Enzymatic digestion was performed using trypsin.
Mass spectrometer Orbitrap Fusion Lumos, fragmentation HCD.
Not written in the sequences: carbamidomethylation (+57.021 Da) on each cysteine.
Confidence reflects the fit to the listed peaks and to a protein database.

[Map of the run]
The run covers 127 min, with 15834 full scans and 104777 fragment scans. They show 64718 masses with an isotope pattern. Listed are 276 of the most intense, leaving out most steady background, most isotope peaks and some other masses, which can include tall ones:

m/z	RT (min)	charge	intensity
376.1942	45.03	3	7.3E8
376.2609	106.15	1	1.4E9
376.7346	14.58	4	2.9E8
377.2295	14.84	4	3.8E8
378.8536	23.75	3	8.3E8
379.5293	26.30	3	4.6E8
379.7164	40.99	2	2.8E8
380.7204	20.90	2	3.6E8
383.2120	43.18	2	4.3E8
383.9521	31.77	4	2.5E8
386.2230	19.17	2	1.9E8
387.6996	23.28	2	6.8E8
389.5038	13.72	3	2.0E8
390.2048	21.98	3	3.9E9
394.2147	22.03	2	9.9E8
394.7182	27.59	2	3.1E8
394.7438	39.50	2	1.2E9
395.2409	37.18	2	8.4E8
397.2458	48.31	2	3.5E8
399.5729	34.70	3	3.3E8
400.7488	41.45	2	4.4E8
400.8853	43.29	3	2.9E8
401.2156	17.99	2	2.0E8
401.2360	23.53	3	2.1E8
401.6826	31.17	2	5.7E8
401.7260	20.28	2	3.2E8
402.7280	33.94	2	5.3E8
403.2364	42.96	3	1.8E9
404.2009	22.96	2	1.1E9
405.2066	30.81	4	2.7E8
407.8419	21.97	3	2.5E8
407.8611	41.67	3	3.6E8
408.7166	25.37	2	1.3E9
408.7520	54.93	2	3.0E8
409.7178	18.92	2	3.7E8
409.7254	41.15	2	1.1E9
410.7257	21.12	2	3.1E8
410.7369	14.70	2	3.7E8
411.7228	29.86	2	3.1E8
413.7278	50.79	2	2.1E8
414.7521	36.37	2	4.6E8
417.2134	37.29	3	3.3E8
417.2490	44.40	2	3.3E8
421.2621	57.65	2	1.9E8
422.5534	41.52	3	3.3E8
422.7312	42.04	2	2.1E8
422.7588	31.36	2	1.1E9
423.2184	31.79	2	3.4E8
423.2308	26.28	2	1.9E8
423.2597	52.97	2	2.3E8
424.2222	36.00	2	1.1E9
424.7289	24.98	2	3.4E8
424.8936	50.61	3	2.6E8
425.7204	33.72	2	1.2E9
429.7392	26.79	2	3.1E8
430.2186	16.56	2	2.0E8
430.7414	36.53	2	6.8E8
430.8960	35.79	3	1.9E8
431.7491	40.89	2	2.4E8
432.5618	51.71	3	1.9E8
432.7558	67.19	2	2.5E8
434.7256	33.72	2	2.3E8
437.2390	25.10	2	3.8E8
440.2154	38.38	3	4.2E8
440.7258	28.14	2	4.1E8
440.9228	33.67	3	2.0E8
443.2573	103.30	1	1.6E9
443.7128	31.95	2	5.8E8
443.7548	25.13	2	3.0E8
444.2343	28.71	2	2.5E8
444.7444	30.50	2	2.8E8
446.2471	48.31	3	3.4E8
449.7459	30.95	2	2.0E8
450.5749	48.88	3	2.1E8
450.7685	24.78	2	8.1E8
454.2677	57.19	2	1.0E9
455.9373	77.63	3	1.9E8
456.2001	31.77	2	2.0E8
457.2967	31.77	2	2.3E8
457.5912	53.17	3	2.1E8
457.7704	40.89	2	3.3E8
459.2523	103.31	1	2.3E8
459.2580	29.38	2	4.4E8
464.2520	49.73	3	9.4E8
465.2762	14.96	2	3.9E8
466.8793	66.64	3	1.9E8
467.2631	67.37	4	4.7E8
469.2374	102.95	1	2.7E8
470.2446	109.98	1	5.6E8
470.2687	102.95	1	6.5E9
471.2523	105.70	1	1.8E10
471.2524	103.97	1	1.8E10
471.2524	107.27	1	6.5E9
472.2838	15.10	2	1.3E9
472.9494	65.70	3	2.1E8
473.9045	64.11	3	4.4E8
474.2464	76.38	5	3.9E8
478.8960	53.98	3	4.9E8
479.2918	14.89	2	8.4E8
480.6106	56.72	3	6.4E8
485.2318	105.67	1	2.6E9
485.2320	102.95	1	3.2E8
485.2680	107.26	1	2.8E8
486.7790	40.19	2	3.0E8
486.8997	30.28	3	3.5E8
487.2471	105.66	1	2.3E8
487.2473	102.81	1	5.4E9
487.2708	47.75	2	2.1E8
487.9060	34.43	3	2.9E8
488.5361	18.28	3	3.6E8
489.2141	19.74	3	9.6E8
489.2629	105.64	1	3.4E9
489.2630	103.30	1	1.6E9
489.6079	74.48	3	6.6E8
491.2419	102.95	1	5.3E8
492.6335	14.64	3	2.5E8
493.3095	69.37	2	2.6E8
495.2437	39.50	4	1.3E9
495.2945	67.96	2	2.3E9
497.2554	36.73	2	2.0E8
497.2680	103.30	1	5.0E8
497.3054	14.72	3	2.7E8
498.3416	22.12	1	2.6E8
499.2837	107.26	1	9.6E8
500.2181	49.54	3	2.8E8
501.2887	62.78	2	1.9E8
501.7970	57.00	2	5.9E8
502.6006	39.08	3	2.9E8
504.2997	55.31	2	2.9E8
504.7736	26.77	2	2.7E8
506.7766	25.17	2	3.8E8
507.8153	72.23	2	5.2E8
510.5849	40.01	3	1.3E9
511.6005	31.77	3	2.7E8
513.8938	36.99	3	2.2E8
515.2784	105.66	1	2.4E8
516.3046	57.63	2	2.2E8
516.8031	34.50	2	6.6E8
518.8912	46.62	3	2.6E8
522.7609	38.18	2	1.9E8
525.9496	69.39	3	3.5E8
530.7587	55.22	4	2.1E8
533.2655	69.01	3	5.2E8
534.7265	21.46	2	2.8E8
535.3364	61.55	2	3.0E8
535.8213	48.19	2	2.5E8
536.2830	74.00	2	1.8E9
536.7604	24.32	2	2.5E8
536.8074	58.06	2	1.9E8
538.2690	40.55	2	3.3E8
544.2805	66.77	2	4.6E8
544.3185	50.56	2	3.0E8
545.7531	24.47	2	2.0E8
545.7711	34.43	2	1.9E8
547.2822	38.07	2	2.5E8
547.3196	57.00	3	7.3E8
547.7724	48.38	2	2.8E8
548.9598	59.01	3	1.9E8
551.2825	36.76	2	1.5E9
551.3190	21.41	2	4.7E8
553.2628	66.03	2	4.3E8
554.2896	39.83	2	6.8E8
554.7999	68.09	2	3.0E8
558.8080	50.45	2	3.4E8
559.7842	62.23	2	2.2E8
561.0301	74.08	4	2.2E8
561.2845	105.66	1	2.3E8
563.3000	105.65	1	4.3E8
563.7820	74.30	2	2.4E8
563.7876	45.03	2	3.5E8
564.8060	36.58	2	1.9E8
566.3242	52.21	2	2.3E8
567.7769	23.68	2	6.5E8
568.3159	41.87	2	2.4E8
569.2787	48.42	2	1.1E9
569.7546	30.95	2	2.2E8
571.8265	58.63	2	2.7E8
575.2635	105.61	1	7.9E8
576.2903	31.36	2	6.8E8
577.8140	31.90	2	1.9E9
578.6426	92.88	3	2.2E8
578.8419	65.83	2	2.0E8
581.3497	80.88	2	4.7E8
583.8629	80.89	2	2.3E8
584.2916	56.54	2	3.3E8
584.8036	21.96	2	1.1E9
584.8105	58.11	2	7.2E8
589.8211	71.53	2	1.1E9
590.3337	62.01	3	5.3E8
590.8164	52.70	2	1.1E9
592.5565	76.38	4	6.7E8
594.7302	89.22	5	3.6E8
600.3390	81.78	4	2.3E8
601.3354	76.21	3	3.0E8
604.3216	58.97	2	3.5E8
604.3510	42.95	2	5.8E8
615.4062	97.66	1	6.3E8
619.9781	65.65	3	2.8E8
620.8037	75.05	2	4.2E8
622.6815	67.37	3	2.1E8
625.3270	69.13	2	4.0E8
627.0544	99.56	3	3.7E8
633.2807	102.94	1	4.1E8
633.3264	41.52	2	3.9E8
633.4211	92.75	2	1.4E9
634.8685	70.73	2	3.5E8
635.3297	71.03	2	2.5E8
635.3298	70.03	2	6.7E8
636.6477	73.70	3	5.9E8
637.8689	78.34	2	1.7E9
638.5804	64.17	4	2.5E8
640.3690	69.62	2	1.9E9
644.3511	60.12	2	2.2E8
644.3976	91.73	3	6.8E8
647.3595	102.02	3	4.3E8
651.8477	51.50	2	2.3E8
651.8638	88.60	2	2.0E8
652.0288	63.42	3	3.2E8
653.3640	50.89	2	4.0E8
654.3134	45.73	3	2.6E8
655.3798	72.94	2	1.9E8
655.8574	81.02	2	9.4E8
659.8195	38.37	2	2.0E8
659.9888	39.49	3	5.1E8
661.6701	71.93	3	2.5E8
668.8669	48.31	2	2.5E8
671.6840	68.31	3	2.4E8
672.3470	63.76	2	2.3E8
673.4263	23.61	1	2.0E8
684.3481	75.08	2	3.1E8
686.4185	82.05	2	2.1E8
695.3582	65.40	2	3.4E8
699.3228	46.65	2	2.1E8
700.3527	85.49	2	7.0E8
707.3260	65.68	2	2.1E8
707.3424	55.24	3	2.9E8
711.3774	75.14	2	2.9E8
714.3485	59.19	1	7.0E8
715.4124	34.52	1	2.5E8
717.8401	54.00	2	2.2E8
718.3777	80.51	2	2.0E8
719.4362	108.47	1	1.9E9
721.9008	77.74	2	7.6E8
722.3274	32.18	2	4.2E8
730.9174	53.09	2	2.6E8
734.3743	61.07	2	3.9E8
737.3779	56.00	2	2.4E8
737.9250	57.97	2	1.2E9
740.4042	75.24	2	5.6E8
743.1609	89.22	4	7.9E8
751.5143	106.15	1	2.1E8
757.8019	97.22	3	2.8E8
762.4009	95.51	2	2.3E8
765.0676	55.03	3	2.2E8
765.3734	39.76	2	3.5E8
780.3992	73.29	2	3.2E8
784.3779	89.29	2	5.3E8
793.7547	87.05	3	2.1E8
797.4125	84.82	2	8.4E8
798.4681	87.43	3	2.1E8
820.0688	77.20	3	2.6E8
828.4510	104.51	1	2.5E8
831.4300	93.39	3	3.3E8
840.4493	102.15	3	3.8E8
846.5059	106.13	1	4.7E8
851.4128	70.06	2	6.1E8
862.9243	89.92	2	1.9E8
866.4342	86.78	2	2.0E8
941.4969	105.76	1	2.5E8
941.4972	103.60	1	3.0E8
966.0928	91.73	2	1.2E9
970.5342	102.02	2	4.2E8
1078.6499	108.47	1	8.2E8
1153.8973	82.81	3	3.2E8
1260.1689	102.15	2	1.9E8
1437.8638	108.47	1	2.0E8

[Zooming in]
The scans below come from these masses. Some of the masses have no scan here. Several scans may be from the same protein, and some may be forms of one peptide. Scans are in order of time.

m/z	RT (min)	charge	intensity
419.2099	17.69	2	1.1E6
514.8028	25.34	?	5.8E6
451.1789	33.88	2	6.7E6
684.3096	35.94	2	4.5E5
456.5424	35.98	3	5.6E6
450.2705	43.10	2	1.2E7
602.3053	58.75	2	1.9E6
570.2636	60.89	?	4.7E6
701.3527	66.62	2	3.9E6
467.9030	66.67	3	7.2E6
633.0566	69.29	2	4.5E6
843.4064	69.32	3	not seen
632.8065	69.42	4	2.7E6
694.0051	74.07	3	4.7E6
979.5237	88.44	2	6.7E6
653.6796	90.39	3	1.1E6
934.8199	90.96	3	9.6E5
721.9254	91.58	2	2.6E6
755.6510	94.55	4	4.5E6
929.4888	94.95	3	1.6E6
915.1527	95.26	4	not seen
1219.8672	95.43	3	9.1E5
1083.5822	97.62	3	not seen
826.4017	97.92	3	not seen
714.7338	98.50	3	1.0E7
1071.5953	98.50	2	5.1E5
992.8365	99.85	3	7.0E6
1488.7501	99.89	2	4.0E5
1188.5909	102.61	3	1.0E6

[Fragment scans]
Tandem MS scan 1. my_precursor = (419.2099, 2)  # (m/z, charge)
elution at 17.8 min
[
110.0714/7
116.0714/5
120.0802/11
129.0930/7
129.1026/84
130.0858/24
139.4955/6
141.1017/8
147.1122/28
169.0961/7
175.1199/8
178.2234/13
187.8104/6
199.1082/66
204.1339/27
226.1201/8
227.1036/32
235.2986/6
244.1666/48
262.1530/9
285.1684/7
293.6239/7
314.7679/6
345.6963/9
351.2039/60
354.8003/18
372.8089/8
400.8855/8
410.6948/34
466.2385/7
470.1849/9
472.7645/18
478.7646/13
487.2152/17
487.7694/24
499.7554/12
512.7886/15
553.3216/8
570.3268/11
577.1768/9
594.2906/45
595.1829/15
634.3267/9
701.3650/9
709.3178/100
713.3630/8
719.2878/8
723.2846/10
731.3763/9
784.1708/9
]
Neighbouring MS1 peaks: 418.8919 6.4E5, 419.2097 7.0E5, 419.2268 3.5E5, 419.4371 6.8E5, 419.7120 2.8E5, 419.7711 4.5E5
Annotation: 147.1122: y1 +K, 204.1339: y2 +G, 351.2039: y3 +F, 466.2385: y4 +D, 594.2906: y6 +GA, 709.3178: y7 +D, 487.2152: b5, 129.1026: y1-H2O, 130.0858: y1-NH3, 226.1201: b2-H2O, 227.1036: b2-NH3, 470.1849: b5-NH3, 410.6948: prec-NH3(2+), 120.0802: immonium F
Ranked matches:
#1 KDGADFGK (near certain)

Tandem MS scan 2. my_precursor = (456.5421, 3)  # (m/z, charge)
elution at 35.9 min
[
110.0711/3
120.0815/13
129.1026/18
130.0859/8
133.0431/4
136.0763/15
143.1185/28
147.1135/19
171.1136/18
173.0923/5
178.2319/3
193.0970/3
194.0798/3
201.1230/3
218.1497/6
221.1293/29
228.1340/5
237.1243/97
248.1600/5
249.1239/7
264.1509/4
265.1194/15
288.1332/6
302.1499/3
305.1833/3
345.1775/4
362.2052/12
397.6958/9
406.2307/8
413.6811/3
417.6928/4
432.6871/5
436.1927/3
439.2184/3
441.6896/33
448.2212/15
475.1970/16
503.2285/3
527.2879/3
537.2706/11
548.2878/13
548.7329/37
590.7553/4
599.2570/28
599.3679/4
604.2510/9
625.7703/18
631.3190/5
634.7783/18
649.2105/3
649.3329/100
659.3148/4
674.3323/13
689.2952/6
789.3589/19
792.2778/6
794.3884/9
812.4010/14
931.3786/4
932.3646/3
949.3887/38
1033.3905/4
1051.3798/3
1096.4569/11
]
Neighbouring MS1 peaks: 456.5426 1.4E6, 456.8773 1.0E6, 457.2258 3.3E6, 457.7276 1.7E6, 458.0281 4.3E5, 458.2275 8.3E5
Annotation: 147.1135: y1 +K, 218.1497: y2 +A, 305.1833: y3 +S, 406.2307: y4 +T, 537.2706: y5 +M, 674.3323: y6 +H, 789.3589: y7 +D, 949.3887: y8 +C, 475.1970: y8(2+), 1096.4569: y9 +F, 548.7329: y9(2+), 599.2570: y10(2+) +T, 634.7783: y11(2+) +A, 171.1136: b2 +VA, 129.1026: y1-H2O, 130.0859: y1-NH3, 201.1230: y2-NH3, 931.3786: y8-H2O, 932.3646: y8-NH3, 625.7703: y11-H2O(2+), 143.1185: a2, 110.0711: immonium H, 120.0815: immonium F, 133.0431: immonium C(cam)
Ranked matches:
#1 VATFCDHMTSAK (near certain)
Likely also present: TYTWNTK/2 at m/z 457.23, with 248.1600: y2, 265.1194: b2, 362.2052: y3, 548.2878: y4, 649.3329: y5, 812.4010: y6

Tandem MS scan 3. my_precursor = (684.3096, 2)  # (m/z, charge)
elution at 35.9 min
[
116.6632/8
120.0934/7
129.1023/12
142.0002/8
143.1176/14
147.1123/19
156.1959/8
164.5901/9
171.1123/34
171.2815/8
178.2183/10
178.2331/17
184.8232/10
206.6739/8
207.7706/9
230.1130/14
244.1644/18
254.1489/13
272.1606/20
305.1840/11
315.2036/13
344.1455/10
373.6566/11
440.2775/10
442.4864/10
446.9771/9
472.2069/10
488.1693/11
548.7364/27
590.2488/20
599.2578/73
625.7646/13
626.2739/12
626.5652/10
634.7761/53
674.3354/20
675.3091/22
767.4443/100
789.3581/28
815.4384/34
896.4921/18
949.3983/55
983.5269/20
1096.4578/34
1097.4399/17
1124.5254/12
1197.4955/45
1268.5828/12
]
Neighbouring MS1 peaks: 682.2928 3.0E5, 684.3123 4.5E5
The same neutral mass as scan 2, at another charge and at about the same time. The peaks in common include that scan's y3, y6, y7, y8, y9, y9(2+), y10(2+) and y11(2+).
Annotation: 147.1123: y1 +K, 305.1840: y3 +SA, 674.3354: y6 +HMT, 789.3581: y7 +D, 949.3983: y8 +C, 1096.4578: y9 +F, 548.7364: y9(2+), 1197.4955: y10 +T, 599.2578: y10(2+), 634.7761: y11(2+) +A, 171.1123: b2 +VA, 272.1606: b3 +T, 129.1023: y1-H2O, 590.2488: y10-H2O(2+), 625.7646: y11-H2O(2+), 254.1489: b3-H2O, 143.1176: a2, 244.1644: a3, 675.3091: prec-H2O(2+)
Ranked matches:
#1 VATFCDHMTSAK (near certain)

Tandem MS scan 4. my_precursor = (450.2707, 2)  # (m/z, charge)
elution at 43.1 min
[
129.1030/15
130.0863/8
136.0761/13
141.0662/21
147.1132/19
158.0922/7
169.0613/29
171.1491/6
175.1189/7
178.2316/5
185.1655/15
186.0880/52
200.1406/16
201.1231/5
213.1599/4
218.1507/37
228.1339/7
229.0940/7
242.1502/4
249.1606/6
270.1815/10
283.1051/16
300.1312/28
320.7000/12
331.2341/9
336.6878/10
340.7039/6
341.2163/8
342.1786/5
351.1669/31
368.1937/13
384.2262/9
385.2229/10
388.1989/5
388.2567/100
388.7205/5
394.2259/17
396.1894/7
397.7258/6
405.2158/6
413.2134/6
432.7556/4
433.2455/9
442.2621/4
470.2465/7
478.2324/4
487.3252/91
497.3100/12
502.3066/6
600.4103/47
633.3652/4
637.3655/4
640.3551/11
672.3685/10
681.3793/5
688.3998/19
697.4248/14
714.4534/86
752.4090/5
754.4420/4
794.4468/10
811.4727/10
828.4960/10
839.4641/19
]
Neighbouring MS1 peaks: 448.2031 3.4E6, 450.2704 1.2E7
Annotation: 147.1132: y1 +K, 218.1507: y2 +A, 331.2341: y3 +L, 388.2567: y4 +G, 487.3252: y5 +V, 600.4103: y6 +L, 714.4534: y7 +N, 828.4960: y8 +N, 186.0880: b2 +AN, 300.1312: b3 +N, 413.2134: b4 +L, 129.1030: y1-H2O, 130.0863: y1-NH3, 200.1406: y2-H2O, 201.1231: y2-NH3, 697.4248: y7-NH3, 811.4727: y8-NH3, 169.0613: b2-NH3, 283.1051: b3-NH3, 396.1894: b4-NH3, 158.0922: a2, 385.2229: a4, 185.1655: int LV-CO, 213.1599: int LV, 228.1339: int NL, 229.0940: int NN, 242.1502: int GLA, 270.1815: int LVG, 341.2163: int VGLA, 342.1786: int NNL, 384.2262: int NLVG
Ranked matches:
#1 ANNLVGLAK (near certain)

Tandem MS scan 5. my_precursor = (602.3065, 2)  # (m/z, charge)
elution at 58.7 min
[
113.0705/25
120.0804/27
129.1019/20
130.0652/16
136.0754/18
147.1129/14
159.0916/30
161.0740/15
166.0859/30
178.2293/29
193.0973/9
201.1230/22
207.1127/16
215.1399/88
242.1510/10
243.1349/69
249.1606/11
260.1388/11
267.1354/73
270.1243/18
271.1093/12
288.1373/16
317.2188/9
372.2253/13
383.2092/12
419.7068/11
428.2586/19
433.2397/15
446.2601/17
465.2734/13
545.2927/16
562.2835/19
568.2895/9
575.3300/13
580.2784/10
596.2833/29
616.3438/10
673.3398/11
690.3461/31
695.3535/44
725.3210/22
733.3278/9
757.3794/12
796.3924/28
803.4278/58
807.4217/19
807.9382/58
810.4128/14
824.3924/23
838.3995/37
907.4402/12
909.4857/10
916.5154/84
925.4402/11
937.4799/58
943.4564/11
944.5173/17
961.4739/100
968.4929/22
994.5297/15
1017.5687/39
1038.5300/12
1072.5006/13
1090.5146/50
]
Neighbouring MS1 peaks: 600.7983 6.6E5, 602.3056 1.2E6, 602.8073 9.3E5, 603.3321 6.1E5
Annotation: 166.0859: y1 +F, 267.1354: y2 +T, 616.3438: y5 +HLV, 961.4739: y9, 1090.5146: y10 +E, 243.1349: b2 +IE, 725.3210: b7, 838.3995: b8 +L, 419.7068: b8(2+), 937.4799: b9 +V, 1038.5300: b10 +T, 943.4564: y9-H2O, 1072.5006: y10-H2O, 215.1399: a2, 810.4128: a8, 120.0804: immonium F
Ranked matches:
#1 IEGSSNHLVTF (near certain)

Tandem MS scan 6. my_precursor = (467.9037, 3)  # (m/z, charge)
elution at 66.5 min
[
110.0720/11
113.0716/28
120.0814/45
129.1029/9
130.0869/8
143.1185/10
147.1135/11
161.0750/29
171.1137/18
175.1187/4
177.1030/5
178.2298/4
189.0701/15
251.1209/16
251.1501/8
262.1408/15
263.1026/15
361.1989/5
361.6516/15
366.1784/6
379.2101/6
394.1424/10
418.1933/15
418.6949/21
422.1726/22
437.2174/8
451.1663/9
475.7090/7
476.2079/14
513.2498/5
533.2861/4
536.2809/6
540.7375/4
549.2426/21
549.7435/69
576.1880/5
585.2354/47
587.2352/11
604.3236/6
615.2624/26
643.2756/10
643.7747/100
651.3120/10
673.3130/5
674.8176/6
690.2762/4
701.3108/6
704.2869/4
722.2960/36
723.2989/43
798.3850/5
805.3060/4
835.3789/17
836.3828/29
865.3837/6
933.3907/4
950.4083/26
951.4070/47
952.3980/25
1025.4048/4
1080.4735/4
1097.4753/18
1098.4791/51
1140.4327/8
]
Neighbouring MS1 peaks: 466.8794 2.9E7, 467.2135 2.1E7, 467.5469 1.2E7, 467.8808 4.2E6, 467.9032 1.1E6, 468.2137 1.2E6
Annotation: 175.1187: y1 +R, 437.2174: y3 +FD, 536.2809: y4 +V, 651.3120: y5 +D, 798.3850: y6 +F, 251.1501: b2 +HI, 379.2101: b3 +Q, 533.2861: b5 +PG, 604.3236: b6 +A, 361.1989: b3-H2O, 110.0720: immonium H, 120.0814: immonium F
Ranked matches:
#1 HIQPGAFDVFDR (very likely)
Likely also present: LGMFDLHYCDK/3 at m/z 466.88, with 147.1135: y1, 171.1137: b2, 262.1408: y2, 422.1726: y3, 585.2354: y4, 722.2960: y5, 835.3789: y6, 950.4083: y7, 1097.4753: y8

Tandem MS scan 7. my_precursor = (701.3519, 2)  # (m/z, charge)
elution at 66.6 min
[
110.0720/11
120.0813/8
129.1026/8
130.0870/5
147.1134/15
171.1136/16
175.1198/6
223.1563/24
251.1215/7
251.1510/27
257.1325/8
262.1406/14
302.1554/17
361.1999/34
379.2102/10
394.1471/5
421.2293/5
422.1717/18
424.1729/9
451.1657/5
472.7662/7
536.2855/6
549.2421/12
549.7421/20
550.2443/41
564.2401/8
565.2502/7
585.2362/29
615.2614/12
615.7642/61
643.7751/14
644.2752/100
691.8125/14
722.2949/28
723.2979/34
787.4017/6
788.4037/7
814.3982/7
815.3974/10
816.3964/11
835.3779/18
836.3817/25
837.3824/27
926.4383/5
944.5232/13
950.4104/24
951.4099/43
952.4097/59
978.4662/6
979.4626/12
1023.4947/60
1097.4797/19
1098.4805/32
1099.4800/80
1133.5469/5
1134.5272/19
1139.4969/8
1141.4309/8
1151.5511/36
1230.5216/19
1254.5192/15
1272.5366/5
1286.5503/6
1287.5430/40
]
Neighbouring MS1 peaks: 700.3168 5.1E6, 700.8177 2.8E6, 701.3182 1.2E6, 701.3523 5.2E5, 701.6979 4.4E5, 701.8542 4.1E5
The same neutral mass as scan 6, in a different charge state and at about the same time. Recurring here: that scan's b2, b3, y1 and y4.
Annotation: 175.1198: y1 +R, 536.2855: y4 +VFD, 926.4383: y8, 1023.4947: y9 +P, 1151.5511: y10 +Q, 251.1510: b2 +HI, 379.2102: b3 +Q, 1133.5469: y10-H2O, 1134.5272: y10-NH3, 361.1999: b3-H2O, 223.1563: a2, 110.0720: immonium H, 120.0813: immonium F
Ranked matches:
#1 HIQPGAFDVFDR (very likely)
Likely also present: LGMFDLHYCDK/2 at m/z 699.81, with 147.1134: y1, 171.1136: b2, 262.1406: y2, 302.1554: b3, 422.1717: y3, 585.2362: y4, 722.2949: y5, 814.3982: b7, 835.3779: y6, 950.4104: y7, 1097.4797: y8

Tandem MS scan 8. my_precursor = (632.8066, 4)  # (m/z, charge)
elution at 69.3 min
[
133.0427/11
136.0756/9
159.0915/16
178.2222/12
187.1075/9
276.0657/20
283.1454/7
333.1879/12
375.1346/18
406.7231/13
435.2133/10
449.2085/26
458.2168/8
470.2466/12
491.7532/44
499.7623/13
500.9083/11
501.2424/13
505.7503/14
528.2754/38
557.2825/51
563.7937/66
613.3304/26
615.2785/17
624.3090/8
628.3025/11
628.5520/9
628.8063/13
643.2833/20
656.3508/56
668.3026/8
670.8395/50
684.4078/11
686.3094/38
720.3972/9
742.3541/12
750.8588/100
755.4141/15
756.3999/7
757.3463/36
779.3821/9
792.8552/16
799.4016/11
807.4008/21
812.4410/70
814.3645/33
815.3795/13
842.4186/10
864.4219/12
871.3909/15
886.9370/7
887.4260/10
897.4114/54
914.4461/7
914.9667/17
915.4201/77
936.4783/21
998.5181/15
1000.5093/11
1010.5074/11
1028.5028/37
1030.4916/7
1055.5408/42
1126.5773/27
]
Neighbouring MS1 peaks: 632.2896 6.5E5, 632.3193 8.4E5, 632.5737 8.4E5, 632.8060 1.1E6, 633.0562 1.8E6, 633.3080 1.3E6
Annotation: 333.1879: y3 +TGR, 470.2466: y4 +H, 557.2825: y5 +S, 656.3508: y6 +V, 755.4141: y7 +V, 812.4410: y8 +G, 406.7231: y8(2+), 998.5181: y9 +W, 499.7623: y9(2+), 1055.5408: y10 +G, 528.2754: y10(2+), 1126.5773: y11 +A, 563.7937: y11(2+), 613.3304: y12(2+) +V, 670.8395: y13(2+) +D, 750.8588: y14(2+) +C, 500.9083: y14(3+), 807.4008: y15(2+) +L, 615.2785: b5, 686.3094: b6 +A, 757.3463: b7 +A, 814.3645: b8 +G, 915.4201: b9 +T, 458.2168: b9(2+), 1028.5028: b10 +L, 742.3541: y14-NH3(2+), 668.3026: b6-H2O, 897.4114: b9-H2O, 449.2085: b9-H2O(2+), 1010.5074: b10-H2O, 505.7503: b10-H2O(2+), 643.2833: b12-H2O(2+), 887.4260: a9, 1000.5093: a10, 628.3025: prec-H2O(4+), 628.5520: prec-NH3(4+), 187.1075: int VS, 276.0657: int CD, 375.1346: int CDV, 133.0427: immonium C(cam), 159.0915: immonium W, 501.2424: y14(3+) iso1, 628.8063: prec-NH3(4+) iso1
Ranked matches:
#1 EDRDVAAGTLCDVAGWGVVSHTGR (near certain)

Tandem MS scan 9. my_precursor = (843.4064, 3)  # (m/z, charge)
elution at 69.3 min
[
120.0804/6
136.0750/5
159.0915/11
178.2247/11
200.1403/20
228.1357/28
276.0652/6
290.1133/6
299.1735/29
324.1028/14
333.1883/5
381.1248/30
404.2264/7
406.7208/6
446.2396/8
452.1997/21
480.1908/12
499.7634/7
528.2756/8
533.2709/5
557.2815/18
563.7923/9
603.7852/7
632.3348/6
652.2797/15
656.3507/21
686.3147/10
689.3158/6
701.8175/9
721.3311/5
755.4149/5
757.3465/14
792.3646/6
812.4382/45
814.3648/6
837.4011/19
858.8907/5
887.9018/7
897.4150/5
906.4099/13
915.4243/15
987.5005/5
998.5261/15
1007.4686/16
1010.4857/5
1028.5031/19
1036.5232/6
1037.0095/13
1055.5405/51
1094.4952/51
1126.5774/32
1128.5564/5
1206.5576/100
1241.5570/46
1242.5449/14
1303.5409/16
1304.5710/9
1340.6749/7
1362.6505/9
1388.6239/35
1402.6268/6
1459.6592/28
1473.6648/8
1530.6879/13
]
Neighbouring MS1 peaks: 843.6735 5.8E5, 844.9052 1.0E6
Same neutral mass as scan 8, at another charge and at about the same time. The peaks in common include scan 8's y8, y8(2+), y9, y9(2+), y10, y10(2+), y11 and y11(2+).
Annotation: 333.1883: y3 +TGR, 557.2815: y5 +SH, 656.3507: y6 +V, 755.4149: y7 +V, 812.4382: y8 +G, 406.7208: y8(2+), 998.5261: y9 +W, 499.7634: y9(2+), 1055.5405: y10 +G, 528.2756: y10(2+), 1126.5774: y11 +A, 563.7923: y11(2+), 1340.6749: y13 +DV, 686.3147: b6, 757.3465: b7 +A, 814.3648: b8 +G, 915.4243: b9 +T, 1028.5031: b10 +L, 1303.5409: b12 +CD, 652.2797: b12(2+), 1402.6268: b13 +V, 701.8175: b13(2+), 1473.6648: b14 +A, 1530.6879: b15 +G, 858.8907: b16(2+) +W, 897.4150: b9-H2O, 1010.4857: b10-H2O, 837.4011: prec-H2O(3+), 228.1357: int VAG, 276.0652: int CD, 299.1735: int VAAG, 159.0915: immonium W
Ranked matches:
#1 EDRDVAAGTLCDVAGWGVVSHTGR (near certain)
Likely also present: YCGVPGEYWLGNDR/2 at m/z 843.38, with 324.1028: b2, 381.1248: b3, 480.1908: b4, 1206.5576: y10, 1362.6505: y12

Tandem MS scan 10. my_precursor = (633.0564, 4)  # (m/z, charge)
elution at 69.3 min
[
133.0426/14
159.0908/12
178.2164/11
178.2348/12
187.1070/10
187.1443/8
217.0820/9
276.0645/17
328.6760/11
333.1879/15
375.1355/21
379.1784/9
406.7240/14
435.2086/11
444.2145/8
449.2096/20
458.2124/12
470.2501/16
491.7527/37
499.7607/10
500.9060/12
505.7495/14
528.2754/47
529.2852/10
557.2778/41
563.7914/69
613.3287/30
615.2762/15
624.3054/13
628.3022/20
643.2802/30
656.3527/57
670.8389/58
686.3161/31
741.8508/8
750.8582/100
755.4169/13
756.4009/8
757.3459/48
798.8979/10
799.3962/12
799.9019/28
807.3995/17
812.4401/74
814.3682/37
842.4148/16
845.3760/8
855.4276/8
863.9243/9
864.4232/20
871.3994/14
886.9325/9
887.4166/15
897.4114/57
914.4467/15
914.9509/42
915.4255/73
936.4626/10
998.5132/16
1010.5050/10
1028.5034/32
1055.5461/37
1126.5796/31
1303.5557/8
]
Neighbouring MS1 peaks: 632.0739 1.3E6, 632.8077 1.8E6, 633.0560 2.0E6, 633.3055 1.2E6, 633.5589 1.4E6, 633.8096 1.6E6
Annotation: 333.1879: y3 +TGR, 470.2501: y4 +H, 557.2778: y5 +S, 656.3527: y6 +V, 328.6760: y6(2+), 755.4169: y7 +V, 812.4401: y8 +G, 406.7240: y8(2+), 998.5132: y9 +W, 499.7607: y9(2+), 1055.5461: y10 +G, 528.2754: y10(2+), 1126.5796: y11 +A, 563.7914: y11(2+), 613.3287: y12(2+) +V, 670.8389: y13(2+) +D, 750.8582: y14(2+) +C, 500.9060: y14(3+), 807.3995: y15(2+) +L, 615.2762: b5, 686.3161: b6 +A, 757.3459: b7 +A, 379.1784: b7(2+), 814.3682: b8 +G, 915.4255: b9 +T, 458.2124: b9(2+), 1028.5034: b10 +L, 1303.5557: b12 +CD, 741.8508: y14-H2O(2+), 798.8979: y15-NH3(2+), 897.4114: b9-H2O, 449.2096: b9-H2O(2+), 1010.5050: b10-H2O, 505.7495: b10-H2O(2+), 643.2802: b12-H2O(2+), 217.0820: a2, 628.3022: prec-H2O(4+), 187.1070: int VS, 276.0645: int CD, 375.1355: int CDV, 133.0426: immonium C(cam), 159.0908: immonium W, 799.3962: y15-NH3(2+) iso1
Ranked matches:
#1 EDRDVAAGTLCDVAGWGVVSHTGR via the M+1 peak (near certain)

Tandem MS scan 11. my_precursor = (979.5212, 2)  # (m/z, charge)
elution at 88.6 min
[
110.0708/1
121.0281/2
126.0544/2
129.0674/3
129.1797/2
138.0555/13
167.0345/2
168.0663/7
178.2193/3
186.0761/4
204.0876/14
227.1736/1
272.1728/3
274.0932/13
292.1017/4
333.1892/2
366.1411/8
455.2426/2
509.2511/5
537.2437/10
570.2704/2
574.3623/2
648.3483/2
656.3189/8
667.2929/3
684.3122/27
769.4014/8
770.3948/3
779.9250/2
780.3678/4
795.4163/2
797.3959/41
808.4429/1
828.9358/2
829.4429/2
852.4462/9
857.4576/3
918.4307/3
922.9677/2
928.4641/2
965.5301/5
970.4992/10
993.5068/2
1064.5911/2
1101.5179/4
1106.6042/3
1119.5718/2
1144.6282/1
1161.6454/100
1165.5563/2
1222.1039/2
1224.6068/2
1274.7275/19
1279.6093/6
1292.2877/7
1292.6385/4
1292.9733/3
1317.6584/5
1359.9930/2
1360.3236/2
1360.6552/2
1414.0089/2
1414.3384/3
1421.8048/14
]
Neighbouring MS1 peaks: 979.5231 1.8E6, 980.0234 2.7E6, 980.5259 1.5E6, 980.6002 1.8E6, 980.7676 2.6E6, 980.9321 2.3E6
Annotation: 272.1728: y2 +PR, 648.3483: y6, 795.4163: y7 +F, 852.4462: y8 +G, 965.5301: y9 +L, 1064.5911: y10 +V, 1161.6454: y11 +P, 1274.7275: y12 +I, 1421.8048: y13 +F, 779.9250: y14(2+) +H, 808.4429: y15(2+) +G, 537.2437: b5, 684.3122: b6 +F, 797.3959: b7 +I, 1106.6042: b10 +PVL, 1144.6282: y11-NH3, 780.3678: b7-NH3, 509.2511: a5, 656.3189: a6, 769.4014: a7, 455.2426: int GHFI, 110.0708: immonium H
Ranked matches:
#1 LNDGHFIPVLGFGTFAPR (near certain)

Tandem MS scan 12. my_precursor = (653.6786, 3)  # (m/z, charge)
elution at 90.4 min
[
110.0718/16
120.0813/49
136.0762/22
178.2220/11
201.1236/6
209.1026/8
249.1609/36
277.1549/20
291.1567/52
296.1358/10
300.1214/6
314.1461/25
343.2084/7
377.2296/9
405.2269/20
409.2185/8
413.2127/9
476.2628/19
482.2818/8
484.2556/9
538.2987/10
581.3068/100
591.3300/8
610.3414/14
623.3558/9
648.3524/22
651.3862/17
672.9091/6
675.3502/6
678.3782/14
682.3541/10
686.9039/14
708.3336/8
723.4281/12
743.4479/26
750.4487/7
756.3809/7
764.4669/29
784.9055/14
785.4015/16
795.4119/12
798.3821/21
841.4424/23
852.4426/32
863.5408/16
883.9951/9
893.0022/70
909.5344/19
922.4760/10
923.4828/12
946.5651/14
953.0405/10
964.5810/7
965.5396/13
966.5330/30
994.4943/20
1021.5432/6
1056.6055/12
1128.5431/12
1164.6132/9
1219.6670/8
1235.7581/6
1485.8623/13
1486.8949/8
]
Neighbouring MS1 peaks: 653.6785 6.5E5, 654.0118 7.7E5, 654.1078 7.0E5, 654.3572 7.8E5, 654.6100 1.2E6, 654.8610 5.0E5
Against scan 11, the neutral mass is about 0.99 Da heavier. Shared peaks include that scan's y6, y7, y8 and y9. Shifted by that mass: scan 11's b7 to 798.3821.
Annotation: 343.2084: y3 +APR, 591.3300: y5 +TF, 648.3524: y6 +G, 795.4119: y7 +F, 852.4426: y8 +G, 965.5396: y9 +L, 923.4828: y17(2+), 798.3821: b7, 994.4943: b9 +PV, 1164.6132: b11 +LG, 201.1236: a2, 110.0718: immonium H, 120.0813: immonium F
Ranked matches:
#1 LN(+0.98)DGHFIPVLGFGTFAPR (very likely)

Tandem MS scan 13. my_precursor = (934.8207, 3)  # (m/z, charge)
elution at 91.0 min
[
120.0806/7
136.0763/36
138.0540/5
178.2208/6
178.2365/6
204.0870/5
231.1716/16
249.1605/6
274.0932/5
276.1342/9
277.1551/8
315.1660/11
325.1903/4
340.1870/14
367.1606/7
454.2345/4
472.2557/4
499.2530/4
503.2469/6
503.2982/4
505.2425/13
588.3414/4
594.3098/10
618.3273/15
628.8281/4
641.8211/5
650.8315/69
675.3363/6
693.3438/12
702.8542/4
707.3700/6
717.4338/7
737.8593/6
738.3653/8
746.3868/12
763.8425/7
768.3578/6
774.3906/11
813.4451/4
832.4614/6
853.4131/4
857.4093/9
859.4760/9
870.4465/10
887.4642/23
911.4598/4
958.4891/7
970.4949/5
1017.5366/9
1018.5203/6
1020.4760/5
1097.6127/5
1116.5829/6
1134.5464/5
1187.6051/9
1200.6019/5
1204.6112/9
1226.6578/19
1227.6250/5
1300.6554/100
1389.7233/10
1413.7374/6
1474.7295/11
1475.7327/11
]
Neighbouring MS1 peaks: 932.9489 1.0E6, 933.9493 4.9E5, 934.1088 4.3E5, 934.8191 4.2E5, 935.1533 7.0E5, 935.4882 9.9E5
Annotation: 503.2982: y5, 717.4338: y7 +TL, 832.4614: y8 +D, 1017.5366: y10 +NA, 1300.6554: y13 +PGE, 650.8315: y13(2+), 1413.7374: y14 +L, 707.3700: y14(2+), 853.4131: y16(2+) +EY, 958.4891: y18(2+) +PL, 315.1660: b3 +SNL, 774.3906: b8, 887.4642: b9 +I, 1097.6127: b11 +PL, 1226.6578: b12 +E, 1389.7233: b13 +Y, 641.8211: y13-H2O(2+), 454.2345: b5-NH3, 870.4465: b9-NH3, 746.3868: a8, 859.4760: a9, 249.1605: int YL-CO, 277.1551: int YL, 340.1870: int PLE, 136.0763: immonium Y
Ranked matches:
#1 SNLVGM(+15.99)GVIPLEYLPGENADTLGLTGR (very likely)

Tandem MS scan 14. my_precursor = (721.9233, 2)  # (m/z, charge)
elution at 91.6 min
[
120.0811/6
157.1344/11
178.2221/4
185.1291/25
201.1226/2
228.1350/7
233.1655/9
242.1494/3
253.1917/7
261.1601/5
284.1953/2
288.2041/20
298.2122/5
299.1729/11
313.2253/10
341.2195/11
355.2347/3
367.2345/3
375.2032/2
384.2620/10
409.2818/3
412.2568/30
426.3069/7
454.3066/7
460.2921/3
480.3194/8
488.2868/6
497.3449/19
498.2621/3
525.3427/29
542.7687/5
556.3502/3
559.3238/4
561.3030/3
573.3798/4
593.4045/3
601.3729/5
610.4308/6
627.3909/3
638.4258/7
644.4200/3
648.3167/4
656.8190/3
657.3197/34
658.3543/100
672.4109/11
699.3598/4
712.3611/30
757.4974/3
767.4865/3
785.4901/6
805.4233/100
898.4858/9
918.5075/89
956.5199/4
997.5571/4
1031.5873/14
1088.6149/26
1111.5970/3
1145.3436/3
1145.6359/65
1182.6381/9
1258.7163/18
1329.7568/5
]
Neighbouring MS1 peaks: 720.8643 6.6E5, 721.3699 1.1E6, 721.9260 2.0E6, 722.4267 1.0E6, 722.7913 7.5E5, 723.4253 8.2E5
Annotation: 288.2041: y2 +LR, 561.3030: y5 +ASD, 658.3543: y6 +P, 805.4233: y7 +F, 918.5075: y8 +L, 1031.5873: y9 +L, 1088.6149: y10 +G, 1145.6359: y11 +G, 1258.7163: y12 +L, 1329.7568: y13 +A, 185.1291: b2 +IA, 298.2122: b3 +L, 355.2347: b4 +G, 412.2568: b5 +G, 525.3427: b6 +L, 638.4258: b7 +L, 785.4901: b8 +F, 767.4865: b8-H2O, 157.1344: a2, 384.2620: a5, 497.3449: a6, 610.4308: a7, 757.4974: a8, 228.1350: int LGG, 233.1655: int LF-CO, 242.1494: int ALG, 261.1601: int LF, 284.1953: int GLL, 299.1729: int ALGG, 341.2195: int LGGL, 120.0811: immonium F
Ranked matches:
#1 IALGGLLFPASDLR (near certain)

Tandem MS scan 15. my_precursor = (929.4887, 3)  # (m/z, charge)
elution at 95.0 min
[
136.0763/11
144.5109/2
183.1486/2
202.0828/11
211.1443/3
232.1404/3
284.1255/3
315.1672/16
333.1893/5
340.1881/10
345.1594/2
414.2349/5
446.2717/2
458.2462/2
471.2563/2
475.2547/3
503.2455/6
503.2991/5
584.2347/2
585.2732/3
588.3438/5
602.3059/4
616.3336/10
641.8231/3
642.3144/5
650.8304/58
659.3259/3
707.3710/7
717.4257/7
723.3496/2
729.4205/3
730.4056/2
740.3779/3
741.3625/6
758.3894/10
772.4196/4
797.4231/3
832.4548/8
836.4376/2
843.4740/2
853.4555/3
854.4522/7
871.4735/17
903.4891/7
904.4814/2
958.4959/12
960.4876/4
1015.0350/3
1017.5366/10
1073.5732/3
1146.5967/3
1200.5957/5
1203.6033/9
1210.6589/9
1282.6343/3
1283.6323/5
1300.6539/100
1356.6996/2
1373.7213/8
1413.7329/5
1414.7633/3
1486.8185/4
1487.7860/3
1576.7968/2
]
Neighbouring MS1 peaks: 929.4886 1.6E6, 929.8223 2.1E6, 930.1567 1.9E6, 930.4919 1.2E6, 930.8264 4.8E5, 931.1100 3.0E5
Against scan 13, the neutral mass is about 16.00 Da lighter. The peaks in common include that scan's y7, y8, y10, y13, y13(2+), y14, y14(2+) and y18(2+). Moved by the same mass: that scan's b8 to 758.3894, b9 to 871.4735, b12 to 1210.6589, b13 to 1373.7213.
Annotation: 232.1404: y2 +GR, 333.1893: y3 +T, 446.2717: y4 +L, 503.2991: y5 +G, 717.4257: y7 +TL, 832.4548: y8 +D, 903.4891: y9 +A, 1017.5366: y10 +N, 1146.5967: y11 +E, 1203.6033: y12 +G, 1300.6539: y13 +P, 650.8304: y13(2+), 1413.7329: y14 +L, 707.3710: y14(2+), 1576.7968: y15 +Y, 958.4959: y18(2+) +PLE, 1015.0350: y19(2+) +I, 202.0828: b2 +SN, 315.1672: b3 +L, 414.2349: b4 +V, 471.2563: b5 +G, 602.3059: b6 +M, 659.3259: b7 +G, 758.3894: b8 +V, 871.4735: b9 +I, 1210.6589: b12 +PLE, 1373.7213: b13 +Y, 1486.8185: b14 +L, 1282.6343: y13-H2O, 1283.6323: y13-NH3, 641.8231: y13-H2O(2+), 642.3144: y13-NH3(2+), 585.2732: b6-NH3, 740.3779: b8-H2O, 741.3625: b8-NH3, 853.4555: b9-H2O, 854.4522: b9-NH3, 1356.6996: b13-NH3, 843.4740: a9, 183.1486: int IP-CO, 211.1443: int IP, 284.1255: int PGE, 340.1881: int PLE, 345.1594: int VGMG, 584.2347: int PGENAD, 616.3336: int PLEYL, 136.0763: immonium Y
Ranked matches:
#1 SNLVGMGVIPLEYLPGENADTLGLTGR (near certain)

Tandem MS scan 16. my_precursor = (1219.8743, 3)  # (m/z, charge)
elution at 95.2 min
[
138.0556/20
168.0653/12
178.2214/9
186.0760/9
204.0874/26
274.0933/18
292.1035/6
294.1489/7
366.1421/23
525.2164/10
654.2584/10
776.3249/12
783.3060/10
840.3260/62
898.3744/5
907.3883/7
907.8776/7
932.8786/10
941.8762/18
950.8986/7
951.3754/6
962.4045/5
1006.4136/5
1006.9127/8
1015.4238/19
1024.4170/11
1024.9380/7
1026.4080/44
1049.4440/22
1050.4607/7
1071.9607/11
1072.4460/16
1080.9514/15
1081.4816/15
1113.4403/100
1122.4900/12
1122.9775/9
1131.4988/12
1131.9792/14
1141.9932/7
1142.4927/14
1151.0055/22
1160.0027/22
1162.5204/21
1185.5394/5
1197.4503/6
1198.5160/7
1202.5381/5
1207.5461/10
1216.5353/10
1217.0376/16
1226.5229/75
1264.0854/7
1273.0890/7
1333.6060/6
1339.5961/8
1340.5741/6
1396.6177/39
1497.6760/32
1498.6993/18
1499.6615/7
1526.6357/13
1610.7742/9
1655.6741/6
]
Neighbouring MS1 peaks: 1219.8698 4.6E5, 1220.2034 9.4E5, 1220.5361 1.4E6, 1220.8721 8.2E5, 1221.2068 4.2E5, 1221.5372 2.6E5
Annotation: 294.1489: y2 +M(+15.99)K, 525.2164: y4 +CA, 654.2584: y5 +E, 783.3060: y6 +E, 840.3260: y7 +G, 1026.4080: y8 +W, 1113.4403: y9 +S, 1226.5229: y10 +I, 1339.5961: y11 +I, 1396.6177: y12 +G, 1497.6760: y13 +T, 1610.7742: y14 +L, 1197.4503: b12, 1526.6357: b15 +TEV, 1655.6741: b16 +E, 950.8986: b19(2+) +GTS, 1024.4170: b20(2+) +F, 1080.9514: b21(2+) +L, 1131.4988: b22(2+) +T, 1160.0027: b23(2+) +G, 1216.5353: b24(2+) +I, 1273.0890: b25(2+) +I, 776.3249: y7-CH4SO, 962.4045: y8-CH4SO, 1049.4440: y9-CH4SO, 1162.5204: y10-CH4SO, 898.3744: b18-H2O(2+), 941.8762: b19-H2O(2+), 1015.4238: b20-H2O(2+), 1071.9607: b21-H2O(2+), 1072.4460: b21-NH3(2+), 1122.4900: b22-H2O(2+), 1122.9775: b22-NH3(2+), 1151.0055: b23-H2O(2+), 1207.5461: b24-H2O(2+), 1264.0854: b25-H2O(2+), 1217.0376: b24(2+) iso1
Ranked matches:
#1 DSCQGDSGGPHVTEVEGTSFLTGIISWGEECAM(+15.99)K (very likely)

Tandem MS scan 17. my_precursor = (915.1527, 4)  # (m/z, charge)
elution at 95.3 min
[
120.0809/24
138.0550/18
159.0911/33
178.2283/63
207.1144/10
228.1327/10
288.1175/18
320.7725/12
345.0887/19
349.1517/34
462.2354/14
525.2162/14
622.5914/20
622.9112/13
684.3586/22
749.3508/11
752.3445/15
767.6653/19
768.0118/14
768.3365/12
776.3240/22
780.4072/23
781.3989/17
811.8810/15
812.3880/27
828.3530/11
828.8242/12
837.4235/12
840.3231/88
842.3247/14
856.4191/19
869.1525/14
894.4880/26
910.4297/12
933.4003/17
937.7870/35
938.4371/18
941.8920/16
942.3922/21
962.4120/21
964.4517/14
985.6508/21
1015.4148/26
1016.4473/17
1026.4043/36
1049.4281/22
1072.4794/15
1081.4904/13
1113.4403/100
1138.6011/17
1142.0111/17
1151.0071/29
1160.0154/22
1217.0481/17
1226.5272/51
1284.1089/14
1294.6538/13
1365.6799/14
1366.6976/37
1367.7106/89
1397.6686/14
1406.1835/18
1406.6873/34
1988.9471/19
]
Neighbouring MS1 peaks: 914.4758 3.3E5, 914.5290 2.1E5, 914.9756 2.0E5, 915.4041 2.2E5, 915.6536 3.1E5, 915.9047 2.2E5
The same neutral mass as scan 16, at another charge and at about the same time. Recurring here: scan 16's b23(2+), y4, y7, y8, y9 and y10.
Annotation: 525.2162: y4, 840.3231: y7 +GEE, 1026.4043: y8 +W, 1113.4403: y9 +S, 1226.5272: y10 +I, 749.3508: y13(2+) +TGI, 1397.6686: y25(2+), 828.3530: b16(2+), 1160.0154: b23(2+), 776.3240: y7-CH4SO, 962.4120: y8-CH4SO, 964.4517: y17-H2O(2+), 345.0887: b3-H2O, 941.8920: b19-H2O(2+), 942.3922: b19-NH3(2+), 1015.4148: b20-H2O(2+), 1151.0071: b23-H2O(2+), 120.0809: immonium F, 159.0911: immonium W
Ranked matches:
#1 DSCQGDSGGPHVTEVEGTSFLTGIISWGEECAM(+15.99)K (toss-up)

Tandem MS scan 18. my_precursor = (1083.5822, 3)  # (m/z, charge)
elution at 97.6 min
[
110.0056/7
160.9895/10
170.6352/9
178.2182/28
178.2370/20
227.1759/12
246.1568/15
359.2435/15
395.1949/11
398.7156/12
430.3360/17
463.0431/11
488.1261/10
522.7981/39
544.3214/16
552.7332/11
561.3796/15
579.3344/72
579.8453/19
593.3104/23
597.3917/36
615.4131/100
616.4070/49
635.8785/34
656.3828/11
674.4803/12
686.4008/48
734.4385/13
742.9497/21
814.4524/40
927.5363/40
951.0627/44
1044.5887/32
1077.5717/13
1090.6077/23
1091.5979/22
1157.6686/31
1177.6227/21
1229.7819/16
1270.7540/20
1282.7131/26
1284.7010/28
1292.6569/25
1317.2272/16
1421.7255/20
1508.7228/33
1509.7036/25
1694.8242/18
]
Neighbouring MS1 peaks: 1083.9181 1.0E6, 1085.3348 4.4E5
Annotation: 246.1568: y2 +AR, 359.2435: y3 +L, 544.3214: y5 +NA, 686.4008: y7 +AA, 814.4524: y8 +Q, 927.5363: y9 +L, 1090.6077: y10 +Y, 1177.6227: y11 +S, 1292.6569: y12 +D, 1421.7255: y13 +E, 1508.7228: y14 +S, 593.3104: b5, 1044.5887: b9, 522.7981: b9(2+), 1157.6686: b10 +L, 579.3344: b10(2+), 1270.7540: b11 +L, 635.8785: b11(2+), 742.9497: b13(2+) +LT, 734.4385: b13-NH3(2+), 1077.5717: prec-H2O(3+), 227.1759: int LL
Ranked matches:
#1 IQDHVPQLLLLLTAGQSEDSYLQAANALAR (near certain)

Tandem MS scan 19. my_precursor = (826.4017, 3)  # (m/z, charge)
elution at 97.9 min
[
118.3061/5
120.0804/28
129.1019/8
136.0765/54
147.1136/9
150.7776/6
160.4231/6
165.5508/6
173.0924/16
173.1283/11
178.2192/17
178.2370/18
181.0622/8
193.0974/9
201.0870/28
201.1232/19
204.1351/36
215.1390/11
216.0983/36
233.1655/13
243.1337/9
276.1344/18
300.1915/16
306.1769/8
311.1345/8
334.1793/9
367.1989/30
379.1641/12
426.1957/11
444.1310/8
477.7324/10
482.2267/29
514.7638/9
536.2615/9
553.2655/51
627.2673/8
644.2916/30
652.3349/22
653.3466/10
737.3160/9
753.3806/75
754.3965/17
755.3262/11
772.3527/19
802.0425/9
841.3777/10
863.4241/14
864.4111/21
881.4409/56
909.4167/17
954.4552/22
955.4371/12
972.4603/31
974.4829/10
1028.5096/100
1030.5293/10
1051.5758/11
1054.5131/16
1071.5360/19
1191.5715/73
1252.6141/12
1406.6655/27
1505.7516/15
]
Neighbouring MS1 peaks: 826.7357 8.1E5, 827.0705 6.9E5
Annotation: 147.1136: y1 +K, 204.1351: y2 +G, 367.1989: y3 +Y, 482.2267: y4 +D, 553.2655: y5 +A, 652.3349: y6 +V, 753.3806: y7 +T, 881.4409: y8 +Q, 1028.5096: y9 +F, 514.7638: y9(2+), 1191.5715: y10 +Y, 1406.6655: y12 +SQ, 201.0870: b2 +AE, 644.2916: b6, 772.3527: b7 +Q, 972.4603: b9 +SL, 1071.5360: b10 +V, 129.1019: y1-H2O, 863.4241: y8-H2O, 864.4111: y8-NH3, 627.2673: b6-NH3, 755.3262: b7-NH3, 841.3777: b8-H2O, 954.4552: b9-H2O, 955.4371: b9-NH3, 1054.5131: b10-NH3, 173.0924: a2, 173.1283: int SL-CO, 201.1232: int SL, 216.0983: int QS, 276.1344: int FQ, 300.1915: int SLV, 379.1641: int SQY, 120.0804: immonium F, 136.0765: immonium Y
Ranked matches:
#1 AEESNLQSLVSQYFQTVADYGK (near certain)

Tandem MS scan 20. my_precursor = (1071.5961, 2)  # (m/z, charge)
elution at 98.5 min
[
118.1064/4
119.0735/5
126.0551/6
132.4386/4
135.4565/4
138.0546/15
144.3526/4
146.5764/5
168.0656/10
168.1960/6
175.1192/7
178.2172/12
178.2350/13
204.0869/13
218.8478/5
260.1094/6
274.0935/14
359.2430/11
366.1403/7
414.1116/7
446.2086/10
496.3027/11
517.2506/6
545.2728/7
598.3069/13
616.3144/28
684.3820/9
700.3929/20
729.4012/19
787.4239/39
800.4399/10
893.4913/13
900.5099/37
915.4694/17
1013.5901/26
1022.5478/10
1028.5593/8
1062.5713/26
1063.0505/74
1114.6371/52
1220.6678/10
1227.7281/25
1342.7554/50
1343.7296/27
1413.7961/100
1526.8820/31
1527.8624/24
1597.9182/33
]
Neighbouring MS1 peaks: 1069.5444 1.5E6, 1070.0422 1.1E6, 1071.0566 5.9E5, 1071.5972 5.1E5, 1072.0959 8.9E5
Annotation: 175.1192: y1 +R, 359.2430: y3 +AL, 496.3027: y4 +H, 700.3929: y6 +GF, 787.4239: y7 +S, 900.5099: y8 +L, 1013.5901: y9 +L, 1114.6371: y10 +T, 1227.7281: y11 +I, 1342.7554: y12 +D, 1413.7961: y13 +A, 1526.8820: y14 +I, 1597.9182: y15 +A, 893.4913: y17(2+) +GM, 545.2728: b6, 616.3144: b7 +A, 729.4012: b8 +I, 800.4399: b9 +A, 915.4694: b10 +D, 1028.5593: b11 +I, 598.3069: b7-H2O, 260.1094: int GMA
Ranked matches:
#1 VGLSGMAIADITLLSGFHALR (near certain)

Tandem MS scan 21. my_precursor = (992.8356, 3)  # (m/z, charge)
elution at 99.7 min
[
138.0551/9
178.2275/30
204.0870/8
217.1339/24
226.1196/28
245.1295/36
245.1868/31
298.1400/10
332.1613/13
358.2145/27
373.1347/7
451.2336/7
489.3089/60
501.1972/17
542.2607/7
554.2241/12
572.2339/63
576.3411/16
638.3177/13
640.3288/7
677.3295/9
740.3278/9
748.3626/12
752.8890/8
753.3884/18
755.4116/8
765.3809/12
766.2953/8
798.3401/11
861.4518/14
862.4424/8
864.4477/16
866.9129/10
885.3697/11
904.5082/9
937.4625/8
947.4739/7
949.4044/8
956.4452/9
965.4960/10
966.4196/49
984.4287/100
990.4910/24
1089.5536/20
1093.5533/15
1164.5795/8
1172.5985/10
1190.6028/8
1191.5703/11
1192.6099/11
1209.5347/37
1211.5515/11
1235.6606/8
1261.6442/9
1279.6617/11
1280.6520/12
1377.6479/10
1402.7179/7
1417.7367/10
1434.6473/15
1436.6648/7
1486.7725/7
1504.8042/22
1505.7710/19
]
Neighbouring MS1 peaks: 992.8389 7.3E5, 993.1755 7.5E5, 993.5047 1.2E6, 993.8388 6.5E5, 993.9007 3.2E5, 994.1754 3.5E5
Annotation: 245.1868: y2 +LL, 489.3089: y4 +PF, 576.3411: y5 +S, 904.5082: y8 +TLN, 373.1347: b4, 501.1972: b5 +Q, 572.2339: b6 +A, 798.3401: b8 +PE, 885.3697: b9 +S, 984.4287: b10 +V, 1209.5347: b12 +PQ, 1377.6479: b14 +PA, 1434.6473: b15 +G, 554.2241: b6-H2O, 966.4196: b10-H2O, 217.1339: int PF-CO, 226.1196: int PQ, 245.1295: int PF, 298.1400: int APE, 332.1613: int SPF, 358.2145: int PFL, 451.2336: int PQPAG, 638.3177: int PESVPQ
Ranked matches:
#1 ADGEQAPESVPQPAGPEALEVTLNSPFLL (very likely)

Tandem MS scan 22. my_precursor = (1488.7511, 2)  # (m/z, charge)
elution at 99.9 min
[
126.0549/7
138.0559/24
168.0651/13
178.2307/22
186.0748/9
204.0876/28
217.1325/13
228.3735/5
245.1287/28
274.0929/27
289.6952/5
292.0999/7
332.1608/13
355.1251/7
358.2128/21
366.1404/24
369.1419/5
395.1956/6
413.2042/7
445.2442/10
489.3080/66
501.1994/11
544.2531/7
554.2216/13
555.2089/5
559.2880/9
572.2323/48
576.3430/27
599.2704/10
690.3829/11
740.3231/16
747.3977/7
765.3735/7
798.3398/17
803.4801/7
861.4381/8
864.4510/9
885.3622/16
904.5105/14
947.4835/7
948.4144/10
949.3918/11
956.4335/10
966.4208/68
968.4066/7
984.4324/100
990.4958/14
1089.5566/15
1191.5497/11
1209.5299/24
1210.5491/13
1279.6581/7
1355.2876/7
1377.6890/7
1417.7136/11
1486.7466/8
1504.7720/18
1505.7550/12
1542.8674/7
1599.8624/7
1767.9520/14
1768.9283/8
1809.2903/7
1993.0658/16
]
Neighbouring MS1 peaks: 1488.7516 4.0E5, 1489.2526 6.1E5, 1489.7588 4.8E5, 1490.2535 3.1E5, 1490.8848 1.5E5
Same neutral mass as scan 21, in a different charge state and at about the same time. The peaks in common include that scan's b6, b8, b9, b10, b12, y4, y5 and y8.
Annotation: 489.3080: y4, 576.3430: y5 +S, 690.3829: y6 +N, 803.4801: y7 +L, 904.5105: y8 +T, 1542.8674: y14, 1599.8624: y15 +G, 1767.9520: y17 +PA, 1993.0658: y19 +PQ, 501.1994: b5, 572.2323: b6 +A, 798.3398: b8 +PE, 885.3622: b9 +S, 984.4324: b10 +V, 1209.5299: b12 +PQ, 355.1251: b4-H2O, 554.2216: b6-H2O, 555.2089: b6-NH3, 966.4208: b10-H2O, 1191.5497: b12-H2O, 956.4335: a10, 217.1325: int PF-CO, 245.1287: int PF, 332.1608: int SPF, 358.2128: int PFL, 413.2042: int PESV, 445.2442: int SPFL
Ranked matches:
#1 ADGEQAPESVPQPAGPEALEVTLNSPFLL (very likely)

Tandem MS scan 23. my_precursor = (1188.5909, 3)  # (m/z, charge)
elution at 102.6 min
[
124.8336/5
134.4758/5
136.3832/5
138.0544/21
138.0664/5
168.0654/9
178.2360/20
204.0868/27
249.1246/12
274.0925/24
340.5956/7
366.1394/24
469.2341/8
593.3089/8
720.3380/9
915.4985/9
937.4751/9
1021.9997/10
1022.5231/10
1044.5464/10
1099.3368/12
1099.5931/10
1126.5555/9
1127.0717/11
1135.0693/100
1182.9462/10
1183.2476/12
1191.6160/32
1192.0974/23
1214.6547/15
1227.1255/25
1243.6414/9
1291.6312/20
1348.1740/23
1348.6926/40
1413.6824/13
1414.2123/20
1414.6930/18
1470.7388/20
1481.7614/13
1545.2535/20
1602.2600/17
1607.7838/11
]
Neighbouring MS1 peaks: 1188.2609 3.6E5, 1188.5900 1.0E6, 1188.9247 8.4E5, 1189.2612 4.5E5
Annotation: 915.4985: y8, 1044.5464: y9 +E, 1214.6547: y11 +GL, 1021.9997: y18(2+), 1135.0693: y20(2+) +PE, 1191.6160: y21(2+) +L, 1227.1255: y22(2+) +A, 1291.6312: y23(2+) +E, 1348.1740: y24(2+) +L, 1413.6824: y25(2+) +M, 1470.7388: y26(2+) +N, 249.1246: b2 +FT, 1545.2535: b27(2+), 1126.5555: y20-NH3(2+), 720.3380: b6-NH3
Ranked matches:
#1 FTLNFNMLEALPEGLFQHMDGLESLQLQGNR via the M+1 peak (very likely)

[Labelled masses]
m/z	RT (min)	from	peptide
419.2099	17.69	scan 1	KDGADFGK
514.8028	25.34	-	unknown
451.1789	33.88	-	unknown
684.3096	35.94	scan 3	VATFCDHMTSAK
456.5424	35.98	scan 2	VATFCDHMTSAK
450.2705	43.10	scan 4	ANNLVGLAK
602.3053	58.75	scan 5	IEGSSNHLVTF
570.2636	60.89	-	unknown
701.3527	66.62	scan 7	HIQPGAFDVFDR
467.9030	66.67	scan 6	HIQPGAFDVFDR
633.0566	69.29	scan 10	EDRDVAAGTLCDVAGWGVVSHTGR via the M+1 peak
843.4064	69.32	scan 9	EDRDVAAGTLCDVAGWGVVSHTGR
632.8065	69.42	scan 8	EDRDVAAGTLCDVAGWGVVSHTGR
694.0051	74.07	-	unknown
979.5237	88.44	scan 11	LNDGHFIPVLGFGTFAPR
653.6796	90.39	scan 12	LN(+0.98)DGHFIPVLGFGTFAPR
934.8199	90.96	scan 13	SNLVGM(+15.99)GVIPLEYLPGENADTLGLTGR
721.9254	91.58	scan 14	IALGGLLFPASDLR
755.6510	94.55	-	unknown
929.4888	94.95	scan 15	SNLVGMGVIPLEYLPGENADTLGLTGR
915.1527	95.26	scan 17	DSCQGDSGGPHVTEVEGTSFLTGIISWGEECAM(+15.99)K (uncertain)
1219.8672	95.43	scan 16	DSCQGDSGGPHVTEVEGTSFLTGIISWGEECAM(+15.99)K
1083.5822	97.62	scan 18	IQDHVPQLLLLLTAGQSEDSYLQAANALAR
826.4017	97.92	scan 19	AEESNLQSLVSQYFQTVADYGK
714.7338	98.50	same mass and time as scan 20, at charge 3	VGLSGMAIADITLLSGFHALR
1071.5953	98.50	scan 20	VGLSGMAIADITLLSGFHALR
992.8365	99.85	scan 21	ADGEQAPESVPQPAGPEALEVTLNSPFLL
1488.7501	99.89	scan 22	ADGEQAPESVPQPAGPEALEVTLNSPFLL
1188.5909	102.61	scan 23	FTLNFNMLEALPEGLFQHMDGLESLQLQGNR via the M+1 peak